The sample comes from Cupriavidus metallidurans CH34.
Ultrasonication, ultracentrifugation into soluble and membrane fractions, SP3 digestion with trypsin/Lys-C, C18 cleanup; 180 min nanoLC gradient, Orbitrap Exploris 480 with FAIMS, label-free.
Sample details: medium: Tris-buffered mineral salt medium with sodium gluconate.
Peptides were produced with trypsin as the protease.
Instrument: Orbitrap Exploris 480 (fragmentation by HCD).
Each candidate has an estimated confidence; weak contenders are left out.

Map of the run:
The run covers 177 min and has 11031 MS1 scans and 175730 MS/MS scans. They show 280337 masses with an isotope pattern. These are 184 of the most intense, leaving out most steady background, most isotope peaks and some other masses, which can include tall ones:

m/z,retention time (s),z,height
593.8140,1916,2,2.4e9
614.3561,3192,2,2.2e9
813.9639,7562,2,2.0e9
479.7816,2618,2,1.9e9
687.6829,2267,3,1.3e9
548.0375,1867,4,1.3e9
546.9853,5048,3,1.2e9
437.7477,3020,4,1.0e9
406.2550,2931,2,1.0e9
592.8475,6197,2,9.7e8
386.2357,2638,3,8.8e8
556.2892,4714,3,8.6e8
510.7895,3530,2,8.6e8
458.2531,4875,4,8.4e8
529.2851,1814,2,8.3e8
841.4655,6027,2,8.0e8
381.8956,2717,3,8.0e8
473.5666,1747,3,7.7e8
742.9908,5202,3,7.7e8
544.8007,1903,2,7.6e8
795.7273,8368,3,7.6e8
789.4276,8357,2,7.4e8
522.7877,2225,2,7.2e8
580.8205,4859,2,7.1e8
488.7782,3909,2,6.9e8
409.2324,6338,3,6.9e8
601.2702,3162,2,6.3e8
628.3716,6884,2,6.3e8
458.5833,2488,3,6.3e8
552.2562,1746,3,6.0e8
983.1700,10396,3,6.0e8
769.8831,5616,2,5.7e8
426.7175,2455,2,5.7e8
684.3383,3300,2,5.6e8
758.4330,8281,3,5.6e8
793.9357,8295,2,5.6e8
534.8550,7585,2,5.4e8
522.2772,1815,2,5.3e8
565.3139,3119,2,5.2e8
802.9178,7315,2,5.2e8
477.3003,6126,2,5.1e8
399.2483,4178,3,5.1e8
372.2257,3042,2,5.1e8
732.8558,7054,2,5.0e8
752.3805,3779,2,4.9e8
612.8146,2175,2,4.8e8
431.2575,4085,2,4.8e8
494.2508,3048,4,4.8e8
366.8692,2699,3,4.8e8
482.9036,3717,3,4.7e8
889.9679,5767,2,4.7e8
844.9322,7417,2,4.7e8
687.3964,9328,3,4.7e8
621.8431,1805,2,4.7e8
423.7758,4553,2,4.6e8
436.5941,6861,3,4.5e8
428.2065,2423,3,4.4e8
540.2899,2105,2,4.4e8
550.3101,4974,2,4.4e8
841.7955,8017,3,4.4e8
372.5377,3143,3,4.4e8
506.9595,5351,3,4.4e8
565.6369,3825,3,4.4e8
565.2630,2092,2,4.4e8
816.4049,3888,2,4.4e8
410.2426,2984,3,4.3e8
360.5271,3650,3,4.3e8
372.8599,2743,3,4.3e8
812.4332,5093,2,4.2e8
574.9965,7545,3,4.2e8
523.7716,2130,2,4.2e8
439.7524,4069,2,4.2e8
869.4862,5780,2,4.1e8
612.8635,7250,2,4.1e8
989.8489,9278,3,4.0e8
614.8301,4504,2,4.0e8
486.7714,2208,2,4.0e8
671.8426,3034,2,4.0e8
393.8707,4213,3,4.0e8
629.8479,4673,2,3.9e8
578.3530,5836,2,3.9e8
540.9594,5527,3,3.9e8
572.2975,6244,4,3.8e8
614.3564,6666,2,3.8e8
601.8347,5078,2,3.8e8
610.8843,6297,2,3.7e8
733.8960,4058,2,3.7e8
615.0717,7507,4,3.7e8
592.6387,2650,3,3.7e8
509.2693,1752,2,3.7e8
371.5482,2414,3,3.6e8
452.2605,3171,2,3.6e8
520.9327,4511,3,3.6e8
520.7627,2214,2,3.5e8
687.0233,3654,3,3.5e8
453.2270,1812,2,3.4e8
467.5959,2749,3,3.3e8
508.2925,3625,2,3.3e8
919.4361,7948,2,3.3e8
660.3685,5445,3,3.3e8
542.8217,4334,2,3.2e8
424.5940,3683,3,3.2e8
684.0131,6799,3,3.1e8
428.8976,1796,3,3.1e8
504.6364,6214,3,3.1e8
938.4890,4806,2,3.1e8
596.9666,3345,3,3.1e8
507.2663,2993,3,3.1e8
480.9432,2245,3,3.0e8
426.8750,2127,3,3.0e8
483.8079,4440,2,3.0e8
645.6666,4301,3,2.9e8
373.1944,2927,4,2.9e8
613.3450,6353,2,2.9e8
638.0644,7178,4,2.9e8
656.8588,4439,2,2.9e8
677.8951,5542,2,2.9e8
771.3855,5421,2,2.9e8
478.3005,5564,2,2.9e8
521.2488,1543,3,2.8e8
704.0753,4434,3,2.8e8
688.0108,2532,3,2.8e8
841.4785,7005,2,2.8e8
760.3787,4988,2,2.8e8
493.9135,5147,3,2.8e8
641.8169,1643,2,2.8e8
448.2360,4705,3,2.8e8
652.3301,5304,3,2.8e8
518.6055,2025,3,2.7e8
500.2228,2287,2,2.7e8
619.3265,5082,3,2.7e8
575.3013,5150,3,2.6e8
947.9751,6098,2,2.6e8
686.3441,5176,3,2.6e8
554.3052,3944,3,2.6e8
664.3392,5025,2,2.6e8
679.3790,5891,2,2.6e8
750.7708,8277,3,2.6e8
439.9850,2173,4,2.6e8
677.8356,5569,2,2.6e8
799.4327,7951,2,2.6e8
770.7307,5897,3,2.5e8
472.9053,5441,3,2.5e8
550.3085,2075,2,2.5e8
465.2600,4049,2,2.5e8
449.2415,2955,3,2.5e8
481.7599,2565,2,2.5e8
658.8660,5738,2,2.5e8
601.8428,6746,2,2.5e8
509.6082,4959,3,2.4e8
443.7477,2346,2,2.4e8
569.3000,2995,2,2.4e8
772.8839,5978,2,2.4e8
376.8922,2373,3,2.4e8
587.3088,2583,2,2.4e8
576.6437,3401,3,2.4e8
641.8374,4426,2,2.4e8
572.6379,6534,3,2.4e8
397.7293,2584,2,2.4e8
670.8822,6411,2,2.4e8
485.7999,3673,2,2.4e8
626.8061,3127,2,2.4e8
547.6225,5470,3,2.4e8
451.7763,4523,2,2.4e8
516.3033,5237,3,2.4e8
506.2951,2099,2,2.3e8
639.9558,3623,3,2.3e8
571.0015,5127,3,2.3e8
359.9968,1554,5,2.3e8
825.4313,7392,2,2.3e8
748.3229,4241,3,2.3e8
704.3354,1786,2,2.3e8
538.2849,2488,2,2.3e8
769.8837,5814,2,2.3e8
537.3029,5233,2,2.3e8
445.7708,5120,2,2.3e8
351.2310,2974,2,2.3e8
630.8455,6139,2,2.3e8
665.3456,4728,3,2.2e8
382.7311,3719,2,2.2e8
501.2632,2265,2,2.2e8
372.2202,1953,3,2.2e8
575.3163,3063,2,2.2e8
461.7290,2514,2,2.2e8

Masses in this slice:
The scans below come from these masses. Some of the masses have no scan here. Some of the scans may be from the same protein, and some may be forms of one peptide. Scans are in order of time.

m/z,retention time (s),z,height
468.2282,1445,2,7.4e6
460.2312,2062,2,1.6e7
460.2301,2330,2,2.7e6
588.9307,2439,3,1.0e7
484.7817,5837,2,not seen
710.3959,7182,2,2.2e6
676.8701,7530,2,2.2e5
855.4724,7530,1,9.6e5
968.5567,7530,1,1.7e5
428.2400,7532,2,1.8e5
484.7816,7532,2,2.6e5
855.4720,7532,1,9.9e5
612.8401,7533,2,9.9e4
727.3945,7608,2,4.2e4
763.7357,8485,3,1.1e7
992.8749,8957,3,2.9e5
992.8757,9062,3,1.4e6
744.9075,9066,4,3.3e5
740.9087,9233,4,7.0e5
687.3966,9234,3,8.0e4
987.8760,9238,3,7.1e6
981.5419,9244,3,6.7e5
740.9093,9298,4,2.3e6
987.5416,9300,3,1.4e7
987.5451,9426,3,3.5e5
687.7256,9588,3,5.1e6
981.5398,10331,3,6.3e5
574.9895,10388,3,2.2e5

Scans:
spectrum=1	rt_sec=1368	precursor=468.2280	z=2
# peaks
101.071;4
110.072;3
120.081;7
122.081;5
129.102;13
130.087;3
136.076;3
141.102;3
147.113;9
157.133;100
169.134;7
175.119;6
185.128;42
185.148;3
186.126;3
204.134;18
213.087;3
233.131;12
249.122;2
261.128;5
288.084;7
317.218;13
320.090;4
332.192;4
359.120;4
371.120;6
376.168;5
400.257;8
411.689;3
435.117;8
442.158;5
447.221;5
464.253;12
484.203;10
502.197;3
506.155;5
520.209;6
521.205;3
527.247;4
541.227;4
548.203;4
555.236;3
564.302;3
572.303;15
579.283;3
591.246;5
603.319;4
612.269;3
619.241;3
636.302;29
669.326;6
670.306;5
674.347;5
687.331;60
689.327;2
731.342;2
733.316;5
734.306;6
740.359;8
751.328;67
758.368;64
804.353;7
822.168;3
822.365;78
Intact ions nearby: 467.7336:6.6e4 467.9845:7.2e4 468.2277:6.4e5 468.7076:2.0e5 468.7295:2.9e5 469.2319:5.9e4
Best hit: IAN[Deamidated]GDM[Oxidation]LGK
Reliability: secure
Fragment annotation: {"y1-H2O": 129.102, "y1-NH3": 130.087, "y1": 147.113, "a2": 157.133, "b2": 185.128, "y2": 204.134, "int M[Oxidation]L-CO": 233.131, "int M[Oxidation]L": 261.128, "int N[Deamidated]GD": 288.084, "y3": 317.218, "int GDM[Oxidation]": 320.090, "int AN[Deamidated]GD": 359.120, "y7++": 376.168, "y4-CH4SO": 400.257, "y8++": 411.689, "int N[Deamidated]GDM[Oxidation]": 435.117, "y4": 464.253, "y6-CH4SO": 572.303, "y5": 579.283, "a6": 591.246, "b6": 619.241, "y6": 636.302, "y7-CH4SO": 687.331, "y7-H2O": 733.316, "y7-NH3": 734.306, "y7": 751.328, "y8-CH4SO": 758.368, "y8-H2O": 804.353, "y8": 822.365}

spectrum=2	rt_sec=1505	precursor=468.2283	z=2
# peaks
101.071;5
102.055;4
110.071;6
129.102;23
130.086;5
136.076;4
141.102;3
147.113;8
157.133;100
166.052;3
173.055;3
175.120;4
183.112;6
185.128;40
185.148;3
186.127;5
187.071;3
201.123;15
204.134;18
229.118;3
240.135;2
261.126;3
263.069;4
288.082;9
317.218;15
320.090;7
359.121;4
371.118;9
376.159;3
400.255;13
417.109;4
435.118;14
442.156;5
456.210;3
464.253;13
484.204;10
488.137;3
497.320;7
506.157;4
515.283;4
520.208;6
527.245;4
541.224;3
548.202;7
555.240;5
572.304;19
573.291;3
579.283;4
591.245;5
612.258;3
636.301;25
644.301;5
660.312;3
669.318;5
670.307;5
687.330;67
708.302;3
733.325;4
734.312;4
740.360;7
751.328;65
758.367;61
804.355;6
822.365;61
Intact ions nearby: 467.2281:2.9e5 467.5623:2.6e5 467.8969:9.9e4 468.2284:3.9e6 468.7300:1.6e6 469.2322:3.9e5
Same precursor as scan 1, but 2 min later. The peaks in common include scan 1's y1, y2, y3, y4, y5, y6, y7 and y8.
Best hit: IAN[Deamidated]GDM[Oxidation]LGK
Reliability: secure
Fragment annotation: {"y1-H2O": 129.102, "y1-NH3": 130.086, "y1": 147.113, "a2": 157.133, "int N[Deamidated]G": 173.055, "b2": 185.128, "int AN[Deamidated]": 187.071, "y2": 204.134, "int M[Oxidation]L": 261.126, "int DM[Oxidation]": 263.069, "int N[Deamidated]GD": 288.082, "y3": 317.218, "int GDM[Oxidation]": 320.090, "int AN[Deamidated]GD": 359.121, "y4-CH4SO": 400.255, "int N[Deamidated]GDM[Oxidation]": 435.118, "y4": 464.253, "y5-CH4SO": 515.283, "b6-CH4SO": 555.240, "y6-CH4SO": 572.304, "y5": 579.283, "y6": 636.301, "y7-CH4SO": 687.330, "y7": 751.328, "y8-CH4SO": 758.367, "y8-H2O": 804.355, "y8": 822.365}

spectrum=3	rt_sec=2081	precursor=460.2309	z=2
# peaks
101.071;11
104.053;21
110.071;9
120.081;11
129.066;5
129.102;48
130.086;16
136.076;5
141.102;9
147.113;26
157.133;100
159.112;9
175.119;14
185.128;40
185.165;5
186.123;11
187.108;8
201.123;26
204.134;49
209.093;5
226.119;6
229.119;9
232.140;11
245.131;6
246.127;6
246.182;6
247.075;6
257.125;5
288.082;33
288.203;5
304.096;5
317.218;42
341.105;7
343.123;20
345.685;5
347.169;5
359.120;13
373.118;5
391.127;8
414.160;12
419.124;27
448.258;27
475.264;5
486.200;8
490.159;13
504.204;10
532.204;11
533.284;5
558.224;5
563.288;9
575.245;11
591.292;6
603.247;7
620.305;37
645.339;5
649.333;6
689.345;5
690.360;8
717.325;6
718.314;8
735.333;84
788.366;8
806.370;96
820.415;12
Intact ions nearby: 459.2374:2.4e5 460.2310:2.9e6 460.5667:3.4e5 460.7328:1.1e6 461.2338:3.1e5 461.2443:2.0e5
Compared with scan 1, this peptide measures about 15.99 Da lighter. The peaks in common include that scan's b2, y1, y2 and y3. Moved by the same mass: that scan's b6 to 603.247, y4 to 448.258, y5 to 563.288, y6 to 620.305, y7 to 735.333.
Best hit: IAN[Deamidated]GDMLGK
Reliability: secure
Fragment annotation: {"imm. M": 104.053, "y1-H2O": 129.102, "y1-NH3": 130.086, "y1": 147.113, "a2": 157.133, "b2": 185.128, "y2-H2O": 186.123, "y2-NH3": 187.108, "y2": 204.134, "int ML": 245.131, "int DM": 247.075, "int N[Deamidated]GD": 288.082, "int GDM": 304.096, "y3": 317.218, "int AN[Deamidated]GD": 359.120, "int N[Deamidated]GDM": 419.124, "y4": 448.258, "y5": 563.288, "a6": 575.245, "b6": 603.247, "y6": 620.305, "y7-H2O": 717.325, "y7-NH3": 718.314, "y7": 735.333, "y8-H2O": 788.366, "y8": 806.370}

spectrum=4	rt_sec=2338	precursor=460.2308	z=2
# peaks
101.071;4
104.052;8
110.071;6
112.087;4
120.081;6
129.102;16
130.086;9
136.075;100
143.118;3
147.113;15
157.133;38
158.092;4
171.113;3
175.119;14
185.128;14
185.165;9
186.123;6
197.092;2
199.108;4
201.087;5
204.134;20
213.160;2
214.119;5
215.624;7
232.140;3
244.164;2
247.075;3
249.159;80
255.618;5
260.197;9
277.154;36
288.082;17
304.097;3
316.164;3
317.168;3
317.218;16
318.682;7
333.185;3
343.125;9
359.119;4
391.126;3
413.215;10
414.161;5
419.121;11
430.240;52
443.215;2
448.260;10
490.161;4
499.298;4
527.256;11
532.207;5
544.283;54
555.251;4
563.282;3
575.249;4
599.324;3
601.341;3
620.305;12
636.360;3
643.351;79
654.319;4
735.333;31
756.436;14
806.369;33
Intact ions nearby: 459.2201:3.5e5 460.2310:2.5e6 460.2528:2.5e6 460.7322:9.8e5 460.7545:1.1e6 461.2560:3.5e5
The same precursor as scan 3, but 4 min later. Shared peaks include scan 3's y1, y2, y3, y4, y5, y6, y7 and y8.
Best hit: IAN[Deamidated]GDMLGK
Reliability: secure
Fragment annotation: {"imm. M": 104.052, "y1-H2O": 129.102, "y1-NH3": 130.086, "y1": 147.113, "a2": 157.133, "b2": 185.128, "y2-H2O": 186.123, "y2": 204.134, "int N[Deamidated]GD": 288.082, "int GDM": 304.097, "y3": 317.218, "int AN[Deamidated]GD": 359.119, "int N[Deamidated]GDM": 419.121, "y4": 448.260, "y5": 563.282, "y6": 620.305, "y7": 735.333, "y8": 806.369}

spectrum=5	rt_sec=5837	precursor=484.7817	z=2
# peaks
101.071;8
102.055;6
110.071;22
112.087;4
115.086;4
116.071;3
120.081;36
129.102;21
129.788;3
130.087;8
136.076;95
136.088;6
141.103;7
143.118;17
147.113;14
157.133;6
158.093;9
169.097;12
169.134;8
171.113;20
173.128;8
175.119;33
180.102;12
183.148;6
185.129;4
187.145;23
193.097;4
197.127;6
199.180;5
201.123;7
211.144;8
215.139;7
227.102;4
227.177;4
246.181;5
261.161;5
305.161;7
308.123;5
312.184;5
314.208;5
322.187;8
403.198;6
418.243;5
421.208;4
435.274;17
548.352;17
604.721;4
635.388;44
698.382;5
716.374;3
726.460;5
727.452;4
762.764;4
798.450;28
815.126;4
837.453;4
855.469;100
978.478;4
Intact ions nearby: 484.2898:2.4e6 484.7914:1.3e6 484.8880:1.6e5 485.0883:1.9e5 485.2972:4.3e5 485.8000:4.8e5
Best hit: IGYSLLFR
Reliability: secure
Fragment annotation: {"imm. R-NH3": 112.087, "imm. F": 120.081, "imm. Y": 136.076, "a2": 143.118, "y1-NH3": 158.093, "b2": 171.113, "int SL-CO": 173.128, "y1": 175.119, "int LL-CO": 199.180, "int SL": 201.123, "int LL": 227.177, "int LF": 261.161, "y2-NH3": 305.161, "int GYS": 308.123, "int SLL": 314.208, "y2": 322.187, "b4-H2O": 403.198, "y3-NH3": 418.243, "b4": 421.208, "y3": 435.274, "y4": 548.352, "y5": 635.388, "y6": 798.450, "y7-H2O": 837.453, "y7": 855.469}

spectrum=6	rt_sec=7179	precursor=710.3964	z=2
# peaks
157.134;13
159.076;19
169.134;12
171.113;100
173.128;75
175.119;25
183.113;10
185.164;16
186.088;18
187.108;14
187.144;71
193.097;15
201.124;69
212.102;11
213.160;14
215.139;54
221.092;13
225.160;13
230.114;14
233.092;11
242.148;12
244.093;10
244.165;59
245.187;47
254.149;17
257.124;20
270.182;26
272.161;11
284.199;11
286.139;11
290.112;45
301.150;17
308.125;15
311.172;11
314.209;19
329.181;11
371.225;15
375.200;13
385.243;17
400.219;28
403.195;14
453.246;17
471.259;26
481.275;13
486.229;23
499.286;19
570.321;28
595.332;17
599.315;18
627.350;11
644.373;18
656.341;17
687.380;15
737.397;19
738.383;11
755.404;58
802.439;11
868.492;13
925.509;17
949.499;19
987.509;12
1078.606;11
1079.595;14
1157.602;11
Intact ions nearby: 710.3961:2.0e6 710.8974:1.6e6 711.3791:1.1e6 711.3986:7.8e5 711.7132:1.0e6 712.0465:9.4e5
Best hit: VAVTGAAGQIGYSLL
Reliability: secure
Fragment annotation: {"b2": 171.113, "int TGA-H2O": 212.102, "int TGA": 230.114, "y2": 245.187, "int AVT-H2O": 254.149, "int AGQ": 257.124, "b3": 270.182, "int AVT": 272.161, "int GYS-H2O": 290.112, "int TGAA": 301.150, "int GYS": 308.125, "y3-H2O": 314.209, "int AVTG": 329.181, "b4": 371.225, "b6-H2O": 481.275, "b6": 499.286, "b7": 570.321, "b8": 627.350, "b9-H2O": 737.397, "b9-NH3": 738.383, "b9": 755.404, "b10": 868.492, "b11": 925.509, "b13-H2O": 1157.602}

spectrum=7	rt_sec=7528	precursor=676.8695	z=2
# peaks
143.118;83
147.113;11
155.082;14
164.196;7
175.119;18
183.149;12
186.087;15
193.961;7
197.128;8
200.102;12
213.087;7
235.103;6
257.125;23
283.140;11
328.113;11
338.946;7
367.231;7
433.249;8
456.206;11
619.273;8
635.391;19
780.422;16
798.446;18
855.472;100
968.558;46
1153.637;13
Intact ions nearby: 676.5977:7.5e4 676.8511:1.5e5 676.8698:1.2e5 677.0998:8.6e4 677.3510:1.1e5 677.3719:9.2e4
Compared with scan 5, this peptide measures about 384.18 Da heavier. The peaks in common include scan 5's y1, y5, y6 and y7.
Best hit: GAAGQIGYSLLFR
Reliability: secure
Fragment annotation: {"y1": 175.119, "int GQ": 186.087, "b3": 200.102, "b4": 257.125, "y5": 635.391, "y6": 798.446, "y7": 855.472, "y8": 968.558, "y10": 1153.637}

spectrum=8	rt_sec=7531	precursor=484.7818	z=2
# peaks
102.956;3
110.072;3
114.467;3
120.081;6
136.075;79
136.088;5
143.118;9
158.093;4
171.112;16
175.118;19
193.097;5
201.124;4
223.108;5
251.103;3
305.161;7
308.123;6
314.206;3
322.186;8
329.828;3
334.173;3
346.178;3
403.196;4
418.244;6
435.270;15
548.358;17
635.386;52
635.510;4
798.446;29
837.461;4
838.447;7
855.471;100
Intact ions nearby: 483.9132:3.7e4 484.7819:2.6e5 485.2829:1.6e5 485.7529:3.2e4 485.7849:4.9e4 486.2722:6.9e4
Same precursor as scan 5, but 28 min later. Recurring here: that scan's b2, y1, y2, y3, y4, y5, y6 and y7.
Best hit: IGYSLLFR
Reliability: secure
Fragment annotation: {"imm. F": 120.081, "imm. Y": 136.075, "a2": 143.118, "y1-NH3": 158.093, "b2": 171.112, "y1": 175.118, "int SL": 201.124, "int YS-CO": 223.108, "int YS": 251.103, "y2-NH3": 305.161, "int GYS": 308.123, "int SLL": 314.206, "y2": 322.186, "b3": 334.173, "b4-H2O": 403.196, "y3-NH3": 418.244, "y3": 435.270, "y4": 548.358, "y5": 635.386, "y6": 798.446, "y7-H2O": 837.461, "y7-NH3": 838.447, "y7": 855.471}

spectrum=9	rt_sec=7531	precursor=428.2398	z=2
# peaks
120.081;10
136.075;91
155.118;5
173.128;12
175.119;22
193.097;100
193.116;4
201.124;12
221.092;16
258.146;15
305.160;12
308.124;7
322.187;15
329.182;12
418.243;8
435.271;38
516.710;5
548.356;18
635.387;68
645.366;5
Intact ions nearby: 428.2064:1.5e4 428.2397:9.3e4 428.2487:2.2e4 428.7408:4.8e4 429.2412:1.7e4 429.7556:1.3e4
Compared with scan 5, the neutral mass is about 113.08 Da lighter. Shared peaks include scan 5's y1, y2, y3, y4 and y5. Moved by the same mass: scan 5's b4 to 308.124 (b3 here).
Best hit: GYSLLFR
Reliability: secure
Fragment annotation: {"imm. F": 120.081, "imm. Y": 136.075, "int SL-CO": 173.128, "y1": 175.119, "a2": 193.097, "int SL": 201.124, "b2": 221.092, "y2-NH3": 305.160, "b3": 308.124, "y2": 322.187, "y3-NH3": 418.243, "y3": 435.271, "y4": 548.356, "y5": 635.387}

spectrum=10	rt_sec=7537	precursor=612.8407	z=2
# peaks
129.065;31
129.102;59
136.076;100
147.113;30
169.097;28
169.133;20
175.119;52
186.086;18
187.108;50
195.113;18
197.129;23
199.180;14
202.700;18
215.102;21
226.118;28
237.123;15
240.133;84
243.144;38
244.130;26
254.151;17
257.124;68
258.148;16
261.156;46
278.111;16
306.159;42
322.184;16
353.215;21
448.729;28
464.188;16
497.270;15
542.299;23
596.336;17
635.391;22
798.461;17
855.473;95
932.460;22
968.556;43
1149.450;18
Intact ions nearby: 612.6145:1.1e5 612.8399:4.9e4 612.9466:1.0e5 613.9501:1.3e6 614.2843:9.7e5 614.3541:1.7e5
Against scan 7, this peptide measures about 128.06 Da lighter. The peaks in common include that scan's y1, y5, y6, y7 and y8. Shifted by that mass: that scan's b4 to 129.065 (b2 here).
Best hit: AGQIGYSLLFR
Reliability: secure
Fragment annotation: {"b2": 129.065, "imm. Y": 136.076, "y1": 175.119, "b3": 257.124, "y2": 322.184, "y5": 635.391, "y6": 798.461, "y7": 855.473, "y8": 968.556}

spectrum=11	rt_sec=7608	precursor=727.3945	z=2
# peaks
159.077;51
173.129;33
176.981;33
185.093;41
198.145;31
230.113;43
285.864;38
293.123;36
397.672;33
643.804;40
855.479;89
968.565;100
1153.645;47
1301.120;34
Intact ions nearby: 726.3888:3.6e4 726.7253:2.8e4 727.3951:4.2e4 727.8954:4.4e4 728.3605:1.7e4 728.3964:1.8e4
Compared with scan 7, the neutral mass is about 101.05 Da heavier. Recurring here: that scan's y7, y8 and y10.
Best hit: TGAAGQIGYSLLFR
Reliability: probable
Fragment annotation: {"b2": 159.077, "b3": 230.113, "y7": 855.479, "y8": 968.565, "y10": 1153.645}

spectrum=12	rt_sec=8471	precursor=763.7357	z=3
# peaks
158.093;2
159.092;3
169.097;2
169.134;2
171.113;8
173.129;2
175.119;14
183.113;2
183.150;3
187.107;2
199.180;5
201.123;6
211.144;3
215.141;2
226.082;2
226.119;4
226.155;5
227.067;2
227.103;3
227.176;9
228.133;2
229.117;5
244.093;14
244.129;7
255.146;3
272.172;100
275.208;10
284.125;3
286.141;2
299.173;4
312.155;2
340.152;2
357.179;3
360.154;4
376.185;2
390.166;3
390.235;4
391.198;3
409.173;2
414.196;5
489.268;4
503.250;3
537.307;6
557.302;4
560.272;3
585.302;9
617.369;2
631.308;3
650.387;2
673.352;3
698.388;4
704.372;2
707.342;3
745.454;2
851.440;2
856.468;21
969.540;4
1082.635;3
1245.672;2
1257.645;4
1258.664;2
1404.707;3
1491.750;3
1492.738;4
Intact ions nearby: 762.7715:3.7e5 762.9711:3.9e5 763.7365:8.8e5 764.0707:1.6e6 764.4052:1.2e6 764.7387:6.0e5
Best hit: no peptide assigned

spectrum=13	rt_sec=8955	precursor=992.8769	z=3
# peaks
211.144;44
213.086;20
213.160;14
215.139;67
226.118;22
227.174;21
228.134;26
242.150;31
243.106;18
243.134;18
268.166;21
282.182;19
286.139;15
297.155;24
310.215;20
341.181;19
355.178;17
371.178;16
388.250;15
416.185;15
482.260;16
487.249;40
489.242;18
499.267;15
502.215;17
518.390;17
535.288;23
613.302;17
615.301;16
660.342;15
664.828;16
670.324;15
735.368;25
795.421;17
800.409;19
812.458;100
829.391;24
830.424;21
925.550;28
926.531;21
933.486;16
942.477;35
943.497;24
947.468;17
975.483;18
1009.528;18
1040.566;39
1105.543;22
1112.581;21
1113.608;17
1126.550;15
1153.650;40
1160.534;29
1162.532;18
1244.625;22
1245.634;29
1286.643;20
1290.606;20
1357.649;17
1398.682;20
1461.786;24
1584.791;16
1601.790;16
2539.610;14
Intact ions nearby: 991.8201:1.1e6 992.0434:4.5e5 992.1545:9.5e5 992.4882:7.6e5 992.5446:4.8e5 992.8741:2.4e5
Best hit: IAN[Deamidated]GDM[Oxidation]LGKDQPVILQLLDLPQAQAAVK
Reliability: favoured
Fragment annotation: {"int AAV": 242.150, "int PQA": 297.155, "y4": 388.250, "b13-NH3++": 670.324, "b14++": 735.368, "y8-NH3": 795.421, "y8": 812.458, "y9": 925.550, "y10": 1040.566, "y11": 1153.650, "b11": 1160.534, "b24-NH3++": 1286.643}

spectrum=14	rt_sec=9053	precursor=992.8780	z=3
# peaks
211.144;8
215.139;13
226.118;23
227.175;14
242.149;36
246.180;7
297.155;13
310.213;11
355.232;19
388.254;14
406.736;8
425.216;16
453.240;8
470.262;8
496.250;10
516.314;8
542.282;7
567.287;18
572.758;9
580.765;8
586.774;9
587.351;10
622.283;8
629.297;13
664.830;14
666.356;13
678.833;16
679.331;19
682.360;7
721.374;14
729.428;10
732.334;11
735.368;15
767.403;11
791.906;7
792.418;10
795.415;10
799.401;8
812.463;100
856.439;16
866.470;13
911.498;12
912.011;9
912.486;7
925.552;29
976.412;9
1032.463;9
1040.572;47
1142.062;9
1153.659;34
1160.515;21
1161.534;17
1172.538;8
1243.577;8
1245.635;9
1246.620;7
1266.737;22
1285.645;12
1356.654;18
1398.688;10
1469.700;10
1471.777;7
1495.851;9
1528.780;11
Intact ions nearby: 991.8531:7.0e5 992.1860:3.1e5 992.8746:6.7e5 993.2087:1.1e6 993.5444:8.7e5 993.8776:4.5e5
Best hit: IAN[Deamidated]GDM[Oxidation]LGKDQPVILQLLDLPQAQAAVK
Reliability: probable
Fragment annotation: {"int LP": 211.144, "int QP": 226.118, "int IL": 227.175, "int LQ": 242.149, "y2": 246.180, "int PQA": 297.155, "int PVI": 310.213, "int ILQ": 355.232, "y4": 388.254, "y8++": 406.736, "int PQAQ": 425.216, "int QLLD": 470.262, "int PQAQA": 496.250, "y5": 516.314, "int PQAQAA": 567.287, "b11++": 580.765, "y6": 587.351, "b12++": 629.297, "b13++": 678.833, "b13++ isotope": 679.331, "b7": 732.334, "b14++": 735.368, "b15++": 791.906, "y8": 812.463, "b17++": 912.486, "y9": 925.552, "b10": 1032.463, "y10": 1040.572, "y11": 1153.659, "b11": 1160.515, "y12": 1266.737, "b13": 1356.654}

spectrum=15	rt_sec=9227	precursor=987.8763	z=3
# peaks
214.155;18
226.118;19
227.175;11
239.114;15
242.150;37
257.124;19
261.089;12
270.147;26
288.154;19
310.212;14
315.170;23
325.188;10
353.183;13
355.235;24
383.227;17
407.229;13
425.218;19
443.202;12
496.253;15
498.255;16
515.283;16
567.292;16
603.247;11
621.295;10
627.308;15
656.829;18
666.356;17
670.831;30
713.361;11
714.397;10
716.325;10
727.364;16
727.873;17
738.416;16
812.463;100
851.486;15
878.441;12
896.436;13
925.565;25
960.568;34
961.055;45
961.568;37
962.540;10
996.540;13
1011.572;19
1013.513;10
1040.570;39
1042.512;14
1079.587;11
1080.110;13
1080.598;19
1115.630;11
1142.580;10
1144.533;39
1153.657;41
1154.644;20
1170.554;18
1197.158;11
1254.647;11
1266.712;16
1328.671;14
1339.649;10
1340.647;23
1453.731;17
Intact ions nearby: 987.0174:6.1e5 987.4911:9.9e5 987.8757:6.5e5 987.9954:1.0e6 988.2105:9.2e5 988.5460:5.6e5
Best hit: IAN[Deamidated]GDMLGKDQPVILQLLDLPQAQAAVK via the M+1 peak
Reliability: favoured
Fragment annotation: {"int AAV": 242.150, "int PVI": 310.212, "int QPV": 325.188, "int ILQ": 355.235, "int PQAQ": 425.218, "int PQAQA": 496.253, "int PQAQAA": 567.292, "b6": 603.247, "b12++": 621.295, "b13++": 670.831, "b7": 716.325, "b14++": 727.364, "y8": 812.463, "y9": 925.565, "y10": 1040.570, "b11": 1144.533, "y11": 1153.657, "b13": 1340.647, "b14": 1453.731}

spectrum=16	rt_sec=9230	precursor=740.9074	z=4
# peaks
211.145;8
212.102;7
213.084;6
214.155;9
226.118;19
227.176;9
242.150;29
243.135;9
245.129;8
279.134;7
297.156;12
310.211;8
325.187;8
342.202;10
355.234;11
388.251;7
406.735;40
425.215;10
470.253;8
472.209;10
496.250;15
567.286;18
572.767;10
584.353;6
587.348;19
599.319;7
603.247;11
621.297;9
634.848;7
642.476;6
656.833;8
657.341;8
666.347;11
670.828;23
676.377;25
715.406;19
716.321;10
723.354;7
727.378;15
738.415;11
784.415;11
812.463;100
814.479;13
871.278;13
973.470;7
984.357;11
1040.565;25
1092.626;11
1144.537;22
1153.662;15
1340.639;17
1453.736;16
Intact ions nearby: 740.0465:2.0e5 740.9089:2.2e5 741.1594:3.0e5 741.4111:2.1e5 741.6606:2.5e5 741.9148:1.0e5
Against scan 14, the neutral mass is about 16.01 Da lighter. The peaks in common include that scan's y4, y6, y8, y8++, y10 and y11. Shifted by that mass, divided by the ion's charge: that scan's b7 to 716.321, b11++ to 572.767, b12++ to 621.297, b13 to 1340.639, b13++ to 670.828.
Best hit: IAN[Deamidated]GDMLGKDQPVILQLLDLPQAQAAVK
Reliability: favoured
Fragment annotation: {"int LP": 211.145, "int LQ-CO": 214.155, "int QP": 226.118, "int IL": 227.176, "int LQ": 242.150, "int ML": 245.129, "int PQA": 297.156, "int PVI": 310.211, "int QPV": 325.187, "int LLD": 342.202, "int ILQ": 355.234, "y4": 388.251, "y8++": 406.735, "int PQAQ": 425.215, "b5": 472.209, "int PQAQA": 496.250, "int PQAQAA": 567.286, "b11++": 572.767, "y6": 587.348, "b6": 603.247, "b12++": 621.297, "b13++": 670.828, "y7": 715.406, "b7": 716.321, "b14++": 727.378, "y8": 812.463, "y10": 1040.565, "b11": 1144.537, "y11": 1153.662, "b13": 1340.639, "b14": 1453.736}

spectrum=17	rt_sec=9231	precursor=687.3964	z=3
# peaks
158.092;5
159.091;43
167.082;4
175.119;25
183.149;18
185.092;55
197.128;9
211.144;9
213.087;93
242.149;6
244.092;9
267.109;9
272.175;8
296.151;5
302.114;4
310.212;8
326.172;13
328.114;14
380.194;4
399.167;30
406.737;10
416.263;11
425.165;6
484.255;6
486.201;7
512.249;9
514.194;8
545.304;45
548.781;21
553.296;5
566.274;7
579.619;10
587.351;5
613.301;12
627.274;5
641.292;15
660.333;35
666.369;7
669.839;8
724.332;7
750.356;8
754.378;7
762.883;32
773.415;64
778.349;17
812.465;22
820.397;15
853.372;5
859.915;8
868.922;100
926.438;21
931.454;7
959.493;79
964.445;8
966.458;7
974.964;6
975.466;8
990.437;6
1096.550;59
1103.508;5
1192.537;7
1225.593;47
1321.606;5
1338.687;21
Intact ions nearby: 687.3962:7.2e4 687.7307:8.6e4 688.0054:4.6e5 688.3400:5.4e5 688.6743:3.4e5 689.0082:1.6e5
Against scan 14, the neutral mass is about 916.44 Da lighter. Shared peaks include that scan's y6, y8 and y8++.
Best hit: DQPVILQLLDLPQAQAAVK
Reliability: probable
Fragment annotation: {"b2": 244.092, "y8++": 406.737, "b5": 553.296, "y6": 587.351, "b6": 666.369, "y8": 812.465}

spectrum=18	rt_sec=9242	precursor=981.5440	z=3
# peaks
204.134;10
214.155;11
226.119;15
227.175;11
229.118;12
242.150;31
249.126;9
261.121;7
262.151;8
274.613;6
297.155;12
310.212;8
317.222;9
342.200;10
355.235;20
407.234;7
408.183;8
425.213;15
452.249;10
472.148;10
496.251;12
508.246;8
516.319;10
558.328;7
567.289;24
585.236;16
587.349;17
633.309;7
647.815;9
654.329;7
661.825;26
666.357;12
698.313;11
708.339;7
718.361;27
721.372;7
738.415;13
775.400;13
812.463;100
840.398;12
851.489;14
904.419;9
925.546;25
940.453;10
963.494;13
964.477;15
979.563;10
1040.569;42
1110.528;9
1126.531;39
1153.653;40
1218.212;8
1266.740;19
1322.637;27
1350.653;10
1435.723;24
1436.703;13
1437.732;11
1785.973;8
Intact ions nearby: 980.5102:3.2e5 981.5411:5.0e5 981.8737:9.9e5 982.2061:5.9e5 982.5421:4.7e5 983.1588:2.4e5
Best hit: IAN[Ammonia-loss]GDMLGKDQPVILQLLDLPQAQAAVK
Reliability: outside chance
Fragment annotation: {"int LQ-CO": 214.155, "int QP": 226.119, "int IL": 227.175, "int LD": 229.118, "int LQ": 242.150, "int PQA": 297.155, "int PVI": 310.212, "y3": 317.222, "int LLD": 342.200, "int ILQ": 355.235, "int PQAQ": 425.213, "int PQAQA": 496.251, "y5": 516.319, "int PQAQAA": 567.289, "b6": 585.236, "y6": 587.349, "b13++": 661.825, "b7": 698.313, "b14++": 718.361, "y8": 812.463, "y9": 925.546, "y10": 1040.569, "b11": 1126.531, "y11": 1153.653, "y12": 1266.740, "b13": 1322.637, "b14": 1435.723}

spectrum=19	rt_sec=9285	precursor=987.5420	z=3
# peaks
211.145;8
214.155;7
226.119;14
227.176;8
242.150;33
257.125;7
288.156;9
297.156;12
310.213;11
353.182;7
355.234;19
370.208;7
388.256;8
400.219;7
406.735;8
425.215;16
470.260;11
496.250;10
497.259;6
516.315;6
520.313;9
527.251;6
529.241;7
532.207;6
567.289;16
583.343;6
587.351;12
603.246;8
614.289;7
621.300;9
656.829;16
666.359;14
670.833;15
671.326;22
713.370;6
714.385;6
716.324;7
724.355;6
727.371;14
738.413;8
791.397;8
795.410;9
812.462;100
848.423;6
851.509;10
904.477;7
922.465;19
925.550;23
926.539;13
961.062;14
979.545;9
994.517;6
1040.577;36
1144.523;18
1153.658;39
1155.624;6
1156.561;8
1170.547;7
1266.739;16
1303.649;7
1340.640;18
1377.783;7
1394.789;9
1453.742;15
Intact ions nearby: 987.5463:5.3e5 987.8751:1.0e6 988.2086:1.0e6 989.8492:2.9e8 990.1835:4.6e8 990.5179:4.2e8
Against scan 14, the neutral mass is about 16.01 Da lighter. Shared peaks include that scan's y5, y6, y8, y8++, y9, y10, y11 and y12. Shifted by that mass, divided by the ion's charge: that scan's b7 to 716.324, b11 to 1144.523, b12++ to 621.300, b13 to 1340.640, b13++ to 670.833.
Best hit: IAN[Deamidated]GDMLGKDQPVILQLLDLPQAQAAVK
Reliability: probable
Fragment annotation: {"int LP": 211.145, "int LQ-CO": 214.155, "int QP": 226.119, "int IL": 227.176, "int LQ": 242.150, "int PQA": 297.156, "int PVI": 310.213, "int ILQ": 355.234, "int QAAV": 370.208, "y4": 388.256, "y8++": 406.735, "int PQAQ": 425.215, "int QLLD": 470.260, "int PQAQA": 496.250, "y5": 516.315, "int PQAQAA": 567.289, "y6": 587.351, "b6": 603.246, "b12++": 621.300, "b13++": 670.833, "b7": 716.324, "b14++": 727.371, "y8": 812.462, "y16-H2O++": 851.509, "b17++": 904.477, "y9": 925.550, "y10": 1040.577, "b11": 1144.523, "y11": 1153.658, "y12": 1266.739, "b13": 1340.640, "y13-NH3": 1377.783, "y13": 1394.789, "b14": 1453.742}

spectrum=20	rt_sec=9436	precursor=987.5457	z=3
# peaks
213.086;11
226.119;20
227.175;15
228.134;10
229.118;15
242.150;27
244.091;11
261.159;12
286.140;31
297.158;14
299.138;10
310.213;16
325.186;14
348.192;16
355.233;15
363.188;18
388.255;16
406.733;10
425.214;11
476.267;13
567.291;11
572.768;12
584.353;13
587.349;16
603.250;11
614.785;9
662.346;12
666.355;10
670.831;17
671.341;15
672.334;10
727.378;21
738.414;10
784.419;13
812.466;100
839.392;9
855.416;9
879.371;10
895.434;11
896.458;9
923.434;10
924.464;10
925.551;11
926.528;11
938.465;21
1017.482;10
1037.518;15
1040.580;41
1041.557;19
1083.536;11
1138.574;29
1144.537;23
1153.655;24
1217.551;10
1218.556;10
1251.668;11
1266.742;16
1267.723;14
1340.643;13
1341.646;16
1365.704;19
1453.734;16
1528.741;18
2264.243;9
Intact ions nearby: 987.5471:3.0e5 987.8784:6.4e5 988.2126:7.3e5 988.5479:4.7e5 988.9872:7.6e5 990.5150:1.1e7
The same precursor as scan 19, but 3 min later. Recurring here: that scan's y4, y6, y8, y8++, y9, y10, y11 and y12.
Best hit: IAN[Deamidated]GDMLGKDQPVILQLLDLPQAQAAVK
Reliability: favoured
Fragment annotation: {"int AAV": 242.150, "int AN[Deamidated]G": 244.091, "int PQA": 297.158, "int PVI": 310.213, "int QPV": 325.186, "int ILQ": 355.233, "y4": 388.255, "y8++": 406.733, "int PQAQ": 425.214, "int PQAQAA": 567.291, "b11++": 572.768, "y6": 587.349, "b6": 603.250, "b13++": 670.831, "b14++": 727.378, "y8": 812.466, "y9": 925.551, "y10": 1040.580, "b11": 1144.537, "y11": 1153.655, "y12": 1266.742, "b13": 1340.643, "b13 isotope": 1341.646, "b14": 1453.734}

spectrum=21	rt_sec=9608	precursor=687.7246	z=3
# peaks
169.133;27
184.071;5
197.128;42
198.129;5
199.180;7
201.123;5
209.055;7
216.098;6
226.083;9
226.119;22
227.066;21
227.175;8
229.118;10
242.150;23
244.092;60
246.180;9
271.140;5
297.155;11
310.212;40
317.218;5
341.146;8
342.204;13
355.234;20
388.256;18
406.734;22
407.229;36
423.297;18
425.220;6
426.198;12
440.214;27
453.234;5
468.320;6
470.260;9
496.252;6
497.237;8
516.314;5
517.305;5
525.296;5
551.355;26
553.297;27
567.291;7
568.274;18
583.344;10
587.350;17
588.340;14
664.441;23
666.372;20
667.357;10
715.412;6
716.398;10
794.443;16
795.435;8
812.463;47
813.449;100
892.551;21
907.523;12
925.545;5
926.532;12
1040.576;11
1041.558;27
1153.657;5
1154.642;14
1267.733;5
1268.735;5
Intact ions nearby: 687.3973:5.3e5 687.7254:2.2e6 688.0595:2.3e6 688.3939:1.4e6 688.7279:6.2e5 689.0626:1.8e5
Compared with scan 17, the neutral mass is about 0.98 Da heavier. Shared peaks include scan 17's b2, b5 and y6. Moved by the same mass, divided by the ion's charge: that scan's y8 to 813.449, y8++ to 407.229.
Best hit: DQPVILQLLDLPQ[Deamidated]AQAAVK
Reliability: favoured
Also possible: DQPVILQLLDLPQAQ[Deamidated]AAVK (outside chance)
The peaks do not settle the modification site.
Fragment annotation under the best match: {"int PV-CO": 169.133, "int PV": 197.128, "int IL-CO": 199.180, "int LD-CO": 201.123, "a2": 216.098, "b2-H2O": 226.083, "int QP": 226.119, "b2-NH3": 227.066, "int IL": 227.175, "int LD": 229.118, "int LQ": 242.150, "b2": 244.092, "y2": 246.180, "int AQA": 271.140, "int PVI": 310.212, "y3": 317.218, "b3": 341.146, "int LLD": 342.204, "int ILQ": 355.234, "y4": 388.256, "y8++": 407.229, "int PVIL": 423.297, "int PQ[Deamidated]AQ": 426.198, "b4": 440.214, "int ILQL": 468.320, "int QLLD": 470.260, "int PQ[Deamidated]AQA": 497.237, "y5": 516.314, "int PVILQ": 551.355, "b5": 553.297, "int PQ[Deamidated]AQAA": 568.274, "y6": 587.350, "int PVILQL": 664.441, "y7": 716.398, "b7": 794.443, "y8": 813.449, "b8": 907.523, "y9": 926.532, "y10": 1041.558, "y11": 1154.642, "y12": 1267.733, "y12 isotope": 1268.735}

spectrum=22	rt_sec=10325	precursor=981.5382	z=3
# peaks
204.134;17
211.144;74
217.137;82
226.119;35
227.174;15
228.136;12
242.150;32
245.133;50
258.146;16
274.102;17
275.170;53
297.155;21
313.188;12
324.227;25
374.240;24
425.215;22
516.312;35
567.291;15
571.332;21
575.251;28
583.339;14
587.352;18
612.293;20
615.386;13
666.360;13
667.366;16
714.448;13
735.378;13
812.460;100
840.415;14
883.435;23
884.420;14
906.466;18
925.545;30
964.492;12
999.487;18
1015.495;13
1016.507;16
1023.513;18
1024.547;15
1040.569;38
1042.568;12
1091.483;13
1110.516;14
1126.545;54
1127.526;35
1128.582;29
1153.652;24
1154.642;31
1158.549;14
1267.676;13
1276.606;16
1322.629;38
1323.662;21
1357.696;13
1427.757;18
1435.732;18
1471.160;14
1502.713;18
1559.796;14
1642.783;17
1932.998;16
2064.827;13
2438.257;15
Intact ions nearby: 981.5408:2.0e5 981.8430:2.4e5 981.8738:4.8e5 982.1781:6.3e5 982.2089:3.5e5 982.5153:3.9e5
Best hit: IAN[Ammonia-loss]GDMLGKDQPVILQLLDLPQAQAAVK
Reliability: outside chance
Also possible: IANGDMLGKDQ[Ammonia-loss]PVILQLLDLPQAQAAVK (outside chance)
The peaks do not settle the modification site.
Fragment annotation under the best match: {"int AAV": 242.150, "int PQA": 297.155, "int PQAQ": 425.215, "y5": 516.312, "int PQAQAA": 567.291, "y6": 587.352, "b12++": 612.293, "y8": 812.460, "b9": 883.435, "y9": 925.545, "y10": 1040.569, "y11": 1153.652, "b13": 1322.629, "b14": 1435.732}

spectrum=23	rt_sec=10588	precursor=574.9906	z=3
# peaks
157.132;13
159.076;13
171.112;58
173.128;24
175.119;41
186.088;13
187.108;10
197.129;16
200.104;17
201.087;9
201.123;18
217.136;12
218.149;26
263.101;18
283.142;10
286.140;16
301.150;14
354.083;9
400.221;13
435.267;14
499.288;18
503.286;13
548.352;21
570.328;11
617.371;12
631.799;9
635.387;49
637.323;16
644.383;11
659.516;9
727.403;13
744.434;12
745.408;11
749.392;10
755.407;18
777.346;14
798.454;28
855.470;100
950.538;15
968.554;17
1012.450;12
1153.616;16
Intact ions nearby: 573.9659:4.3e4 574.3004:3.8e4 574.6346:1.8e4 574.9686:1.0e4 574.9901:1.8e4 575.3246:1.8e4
Relative to scan 11, this peptide measures about 269.18 Da heavier. Shared peaks include scan 11's y7 and y8. Shifted by that mass: scan 11's b3 to 499.288 (b6 here).
Best hit: VAVTGAAGQIGYSLLFR
Reliability: secure
Fragment annotation: {"int TG": 159.076, "b2": 171.112, "int VT-CO": 173.128, "y1": 175.119, "int GQ": 186.088, "int GAA": 200.104, "int VT": 201.123, "int TGAA": 301.150, "y3": 435.267, "b6": 499.288, "y4": 548.352, "b7": 570.328, "y5-H2O": 617.371, "y5": 635.387, "y14++": 727.403, "b9": 755.407, "y6": 798.454, "y7": 855.470, "y8-H2O": 950.538, "y8": 968.554, "y10": 1153.616}

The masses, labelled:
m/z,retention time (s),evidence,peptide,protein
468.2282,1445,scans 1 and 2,IAN[Deamidated]GDM[Oxidation]LGK,mdh
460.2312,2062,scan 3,IAN[Deamidated]GDMLGK,mdh
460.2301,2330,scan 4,IAN[Deamidated]GDMLGK,mdh
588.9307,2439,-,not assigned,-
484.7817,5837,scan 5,IGYSLLFR,mdh
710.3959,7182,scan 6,VAVTGAAGQIGYSLL,mdh
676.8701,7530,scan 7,GAAGQIGYSLLFR,mdh
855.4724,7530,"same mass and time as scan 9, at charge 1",GYSLLFR,mdh
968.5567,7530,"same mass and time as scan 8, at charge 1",IGYSLLFR,mdh
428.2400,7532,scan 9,GYSLLFR,mdh
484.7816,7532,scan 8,IGYSLLFR,mdh
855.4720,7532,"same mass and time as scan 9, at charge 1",GYSLLFR,mdh
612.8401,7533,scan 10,AGQIGYSLLFR,mdh
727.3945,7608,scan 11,TGAAGQIGYSLLFR,mdh
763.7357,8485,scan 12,not assigned,-
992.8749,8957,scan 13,IAN[Deamidated]GDM[Oxidation]LGKDQPVILQLLDLPQAQAAVK (uncertain),"mdh, if the peptide is right"
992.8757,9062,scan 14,IAN[Deamidated]GDM[Oxidation]LGKDQPVILQLLDLPQAQAAVK,mdh
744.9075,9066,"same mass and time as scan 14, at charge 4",IAN[Deamidated]GDM[Oxidation]LGKDQPVILQLLDLPQAQAAVK,mdh
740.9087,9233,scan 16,IAN[Deamidated]GDMLGKDQPVILQLLDLPQAQAAVK (uncertain),"mdh, if the peptide is right"
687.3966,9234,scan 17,DQPVILQLLDLPQAQAAVK,mdh
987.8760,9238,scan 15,IAN[Deamidated]GDMLGKDQPVILQLLDLPQAQAAVK via the M+1 peak (uncertain),"mdh, if the peptide is right"
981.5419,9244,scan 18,IAN[Ammonia-loss]GDMLGKDQPVILQLLDLPQAQAAVK (only a guess),"mdh, if the peptide is right"
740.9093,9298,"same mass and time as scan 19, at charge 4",IAN[Deamidated]GDMLGKDQPVILQLLDLPQAQAAVK,mdh
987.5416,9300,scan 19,IAN[Deamidated]GDMLGKDQPVILQLLDLPQAQAAVK,mdh
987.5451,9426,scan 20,IAN[Deamidated]GDMLGKDQPVILQLLDLPQAQAAVK (uncertain),"mdh, if the peptide is right"
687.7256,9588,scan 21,DQPVILQLLDLPQ[Deamidated]AQAAVK (site uncertain),mdh
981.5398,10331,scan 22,IAN[Ammonia-loss]GDMLGKDQPVILQLLDLPQAQAAVK (only a guess),"mdh, if the peptide is right"
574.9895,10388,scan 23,VAVTGAAGQIGYSLLFR,mdh

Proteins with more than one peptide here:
- Scans 1, 2, 3, 4, 5, 6, 7, 8, 9, 10, 11, 14, 17, 19, 21 and 23: 10 peptides of Malate dehydrogenase (mdh, Q1LKG0). These scans cover residues 8-52 of its 327 residues. Scans 13, 15, 16, 18, 20 and 22 may belong here too.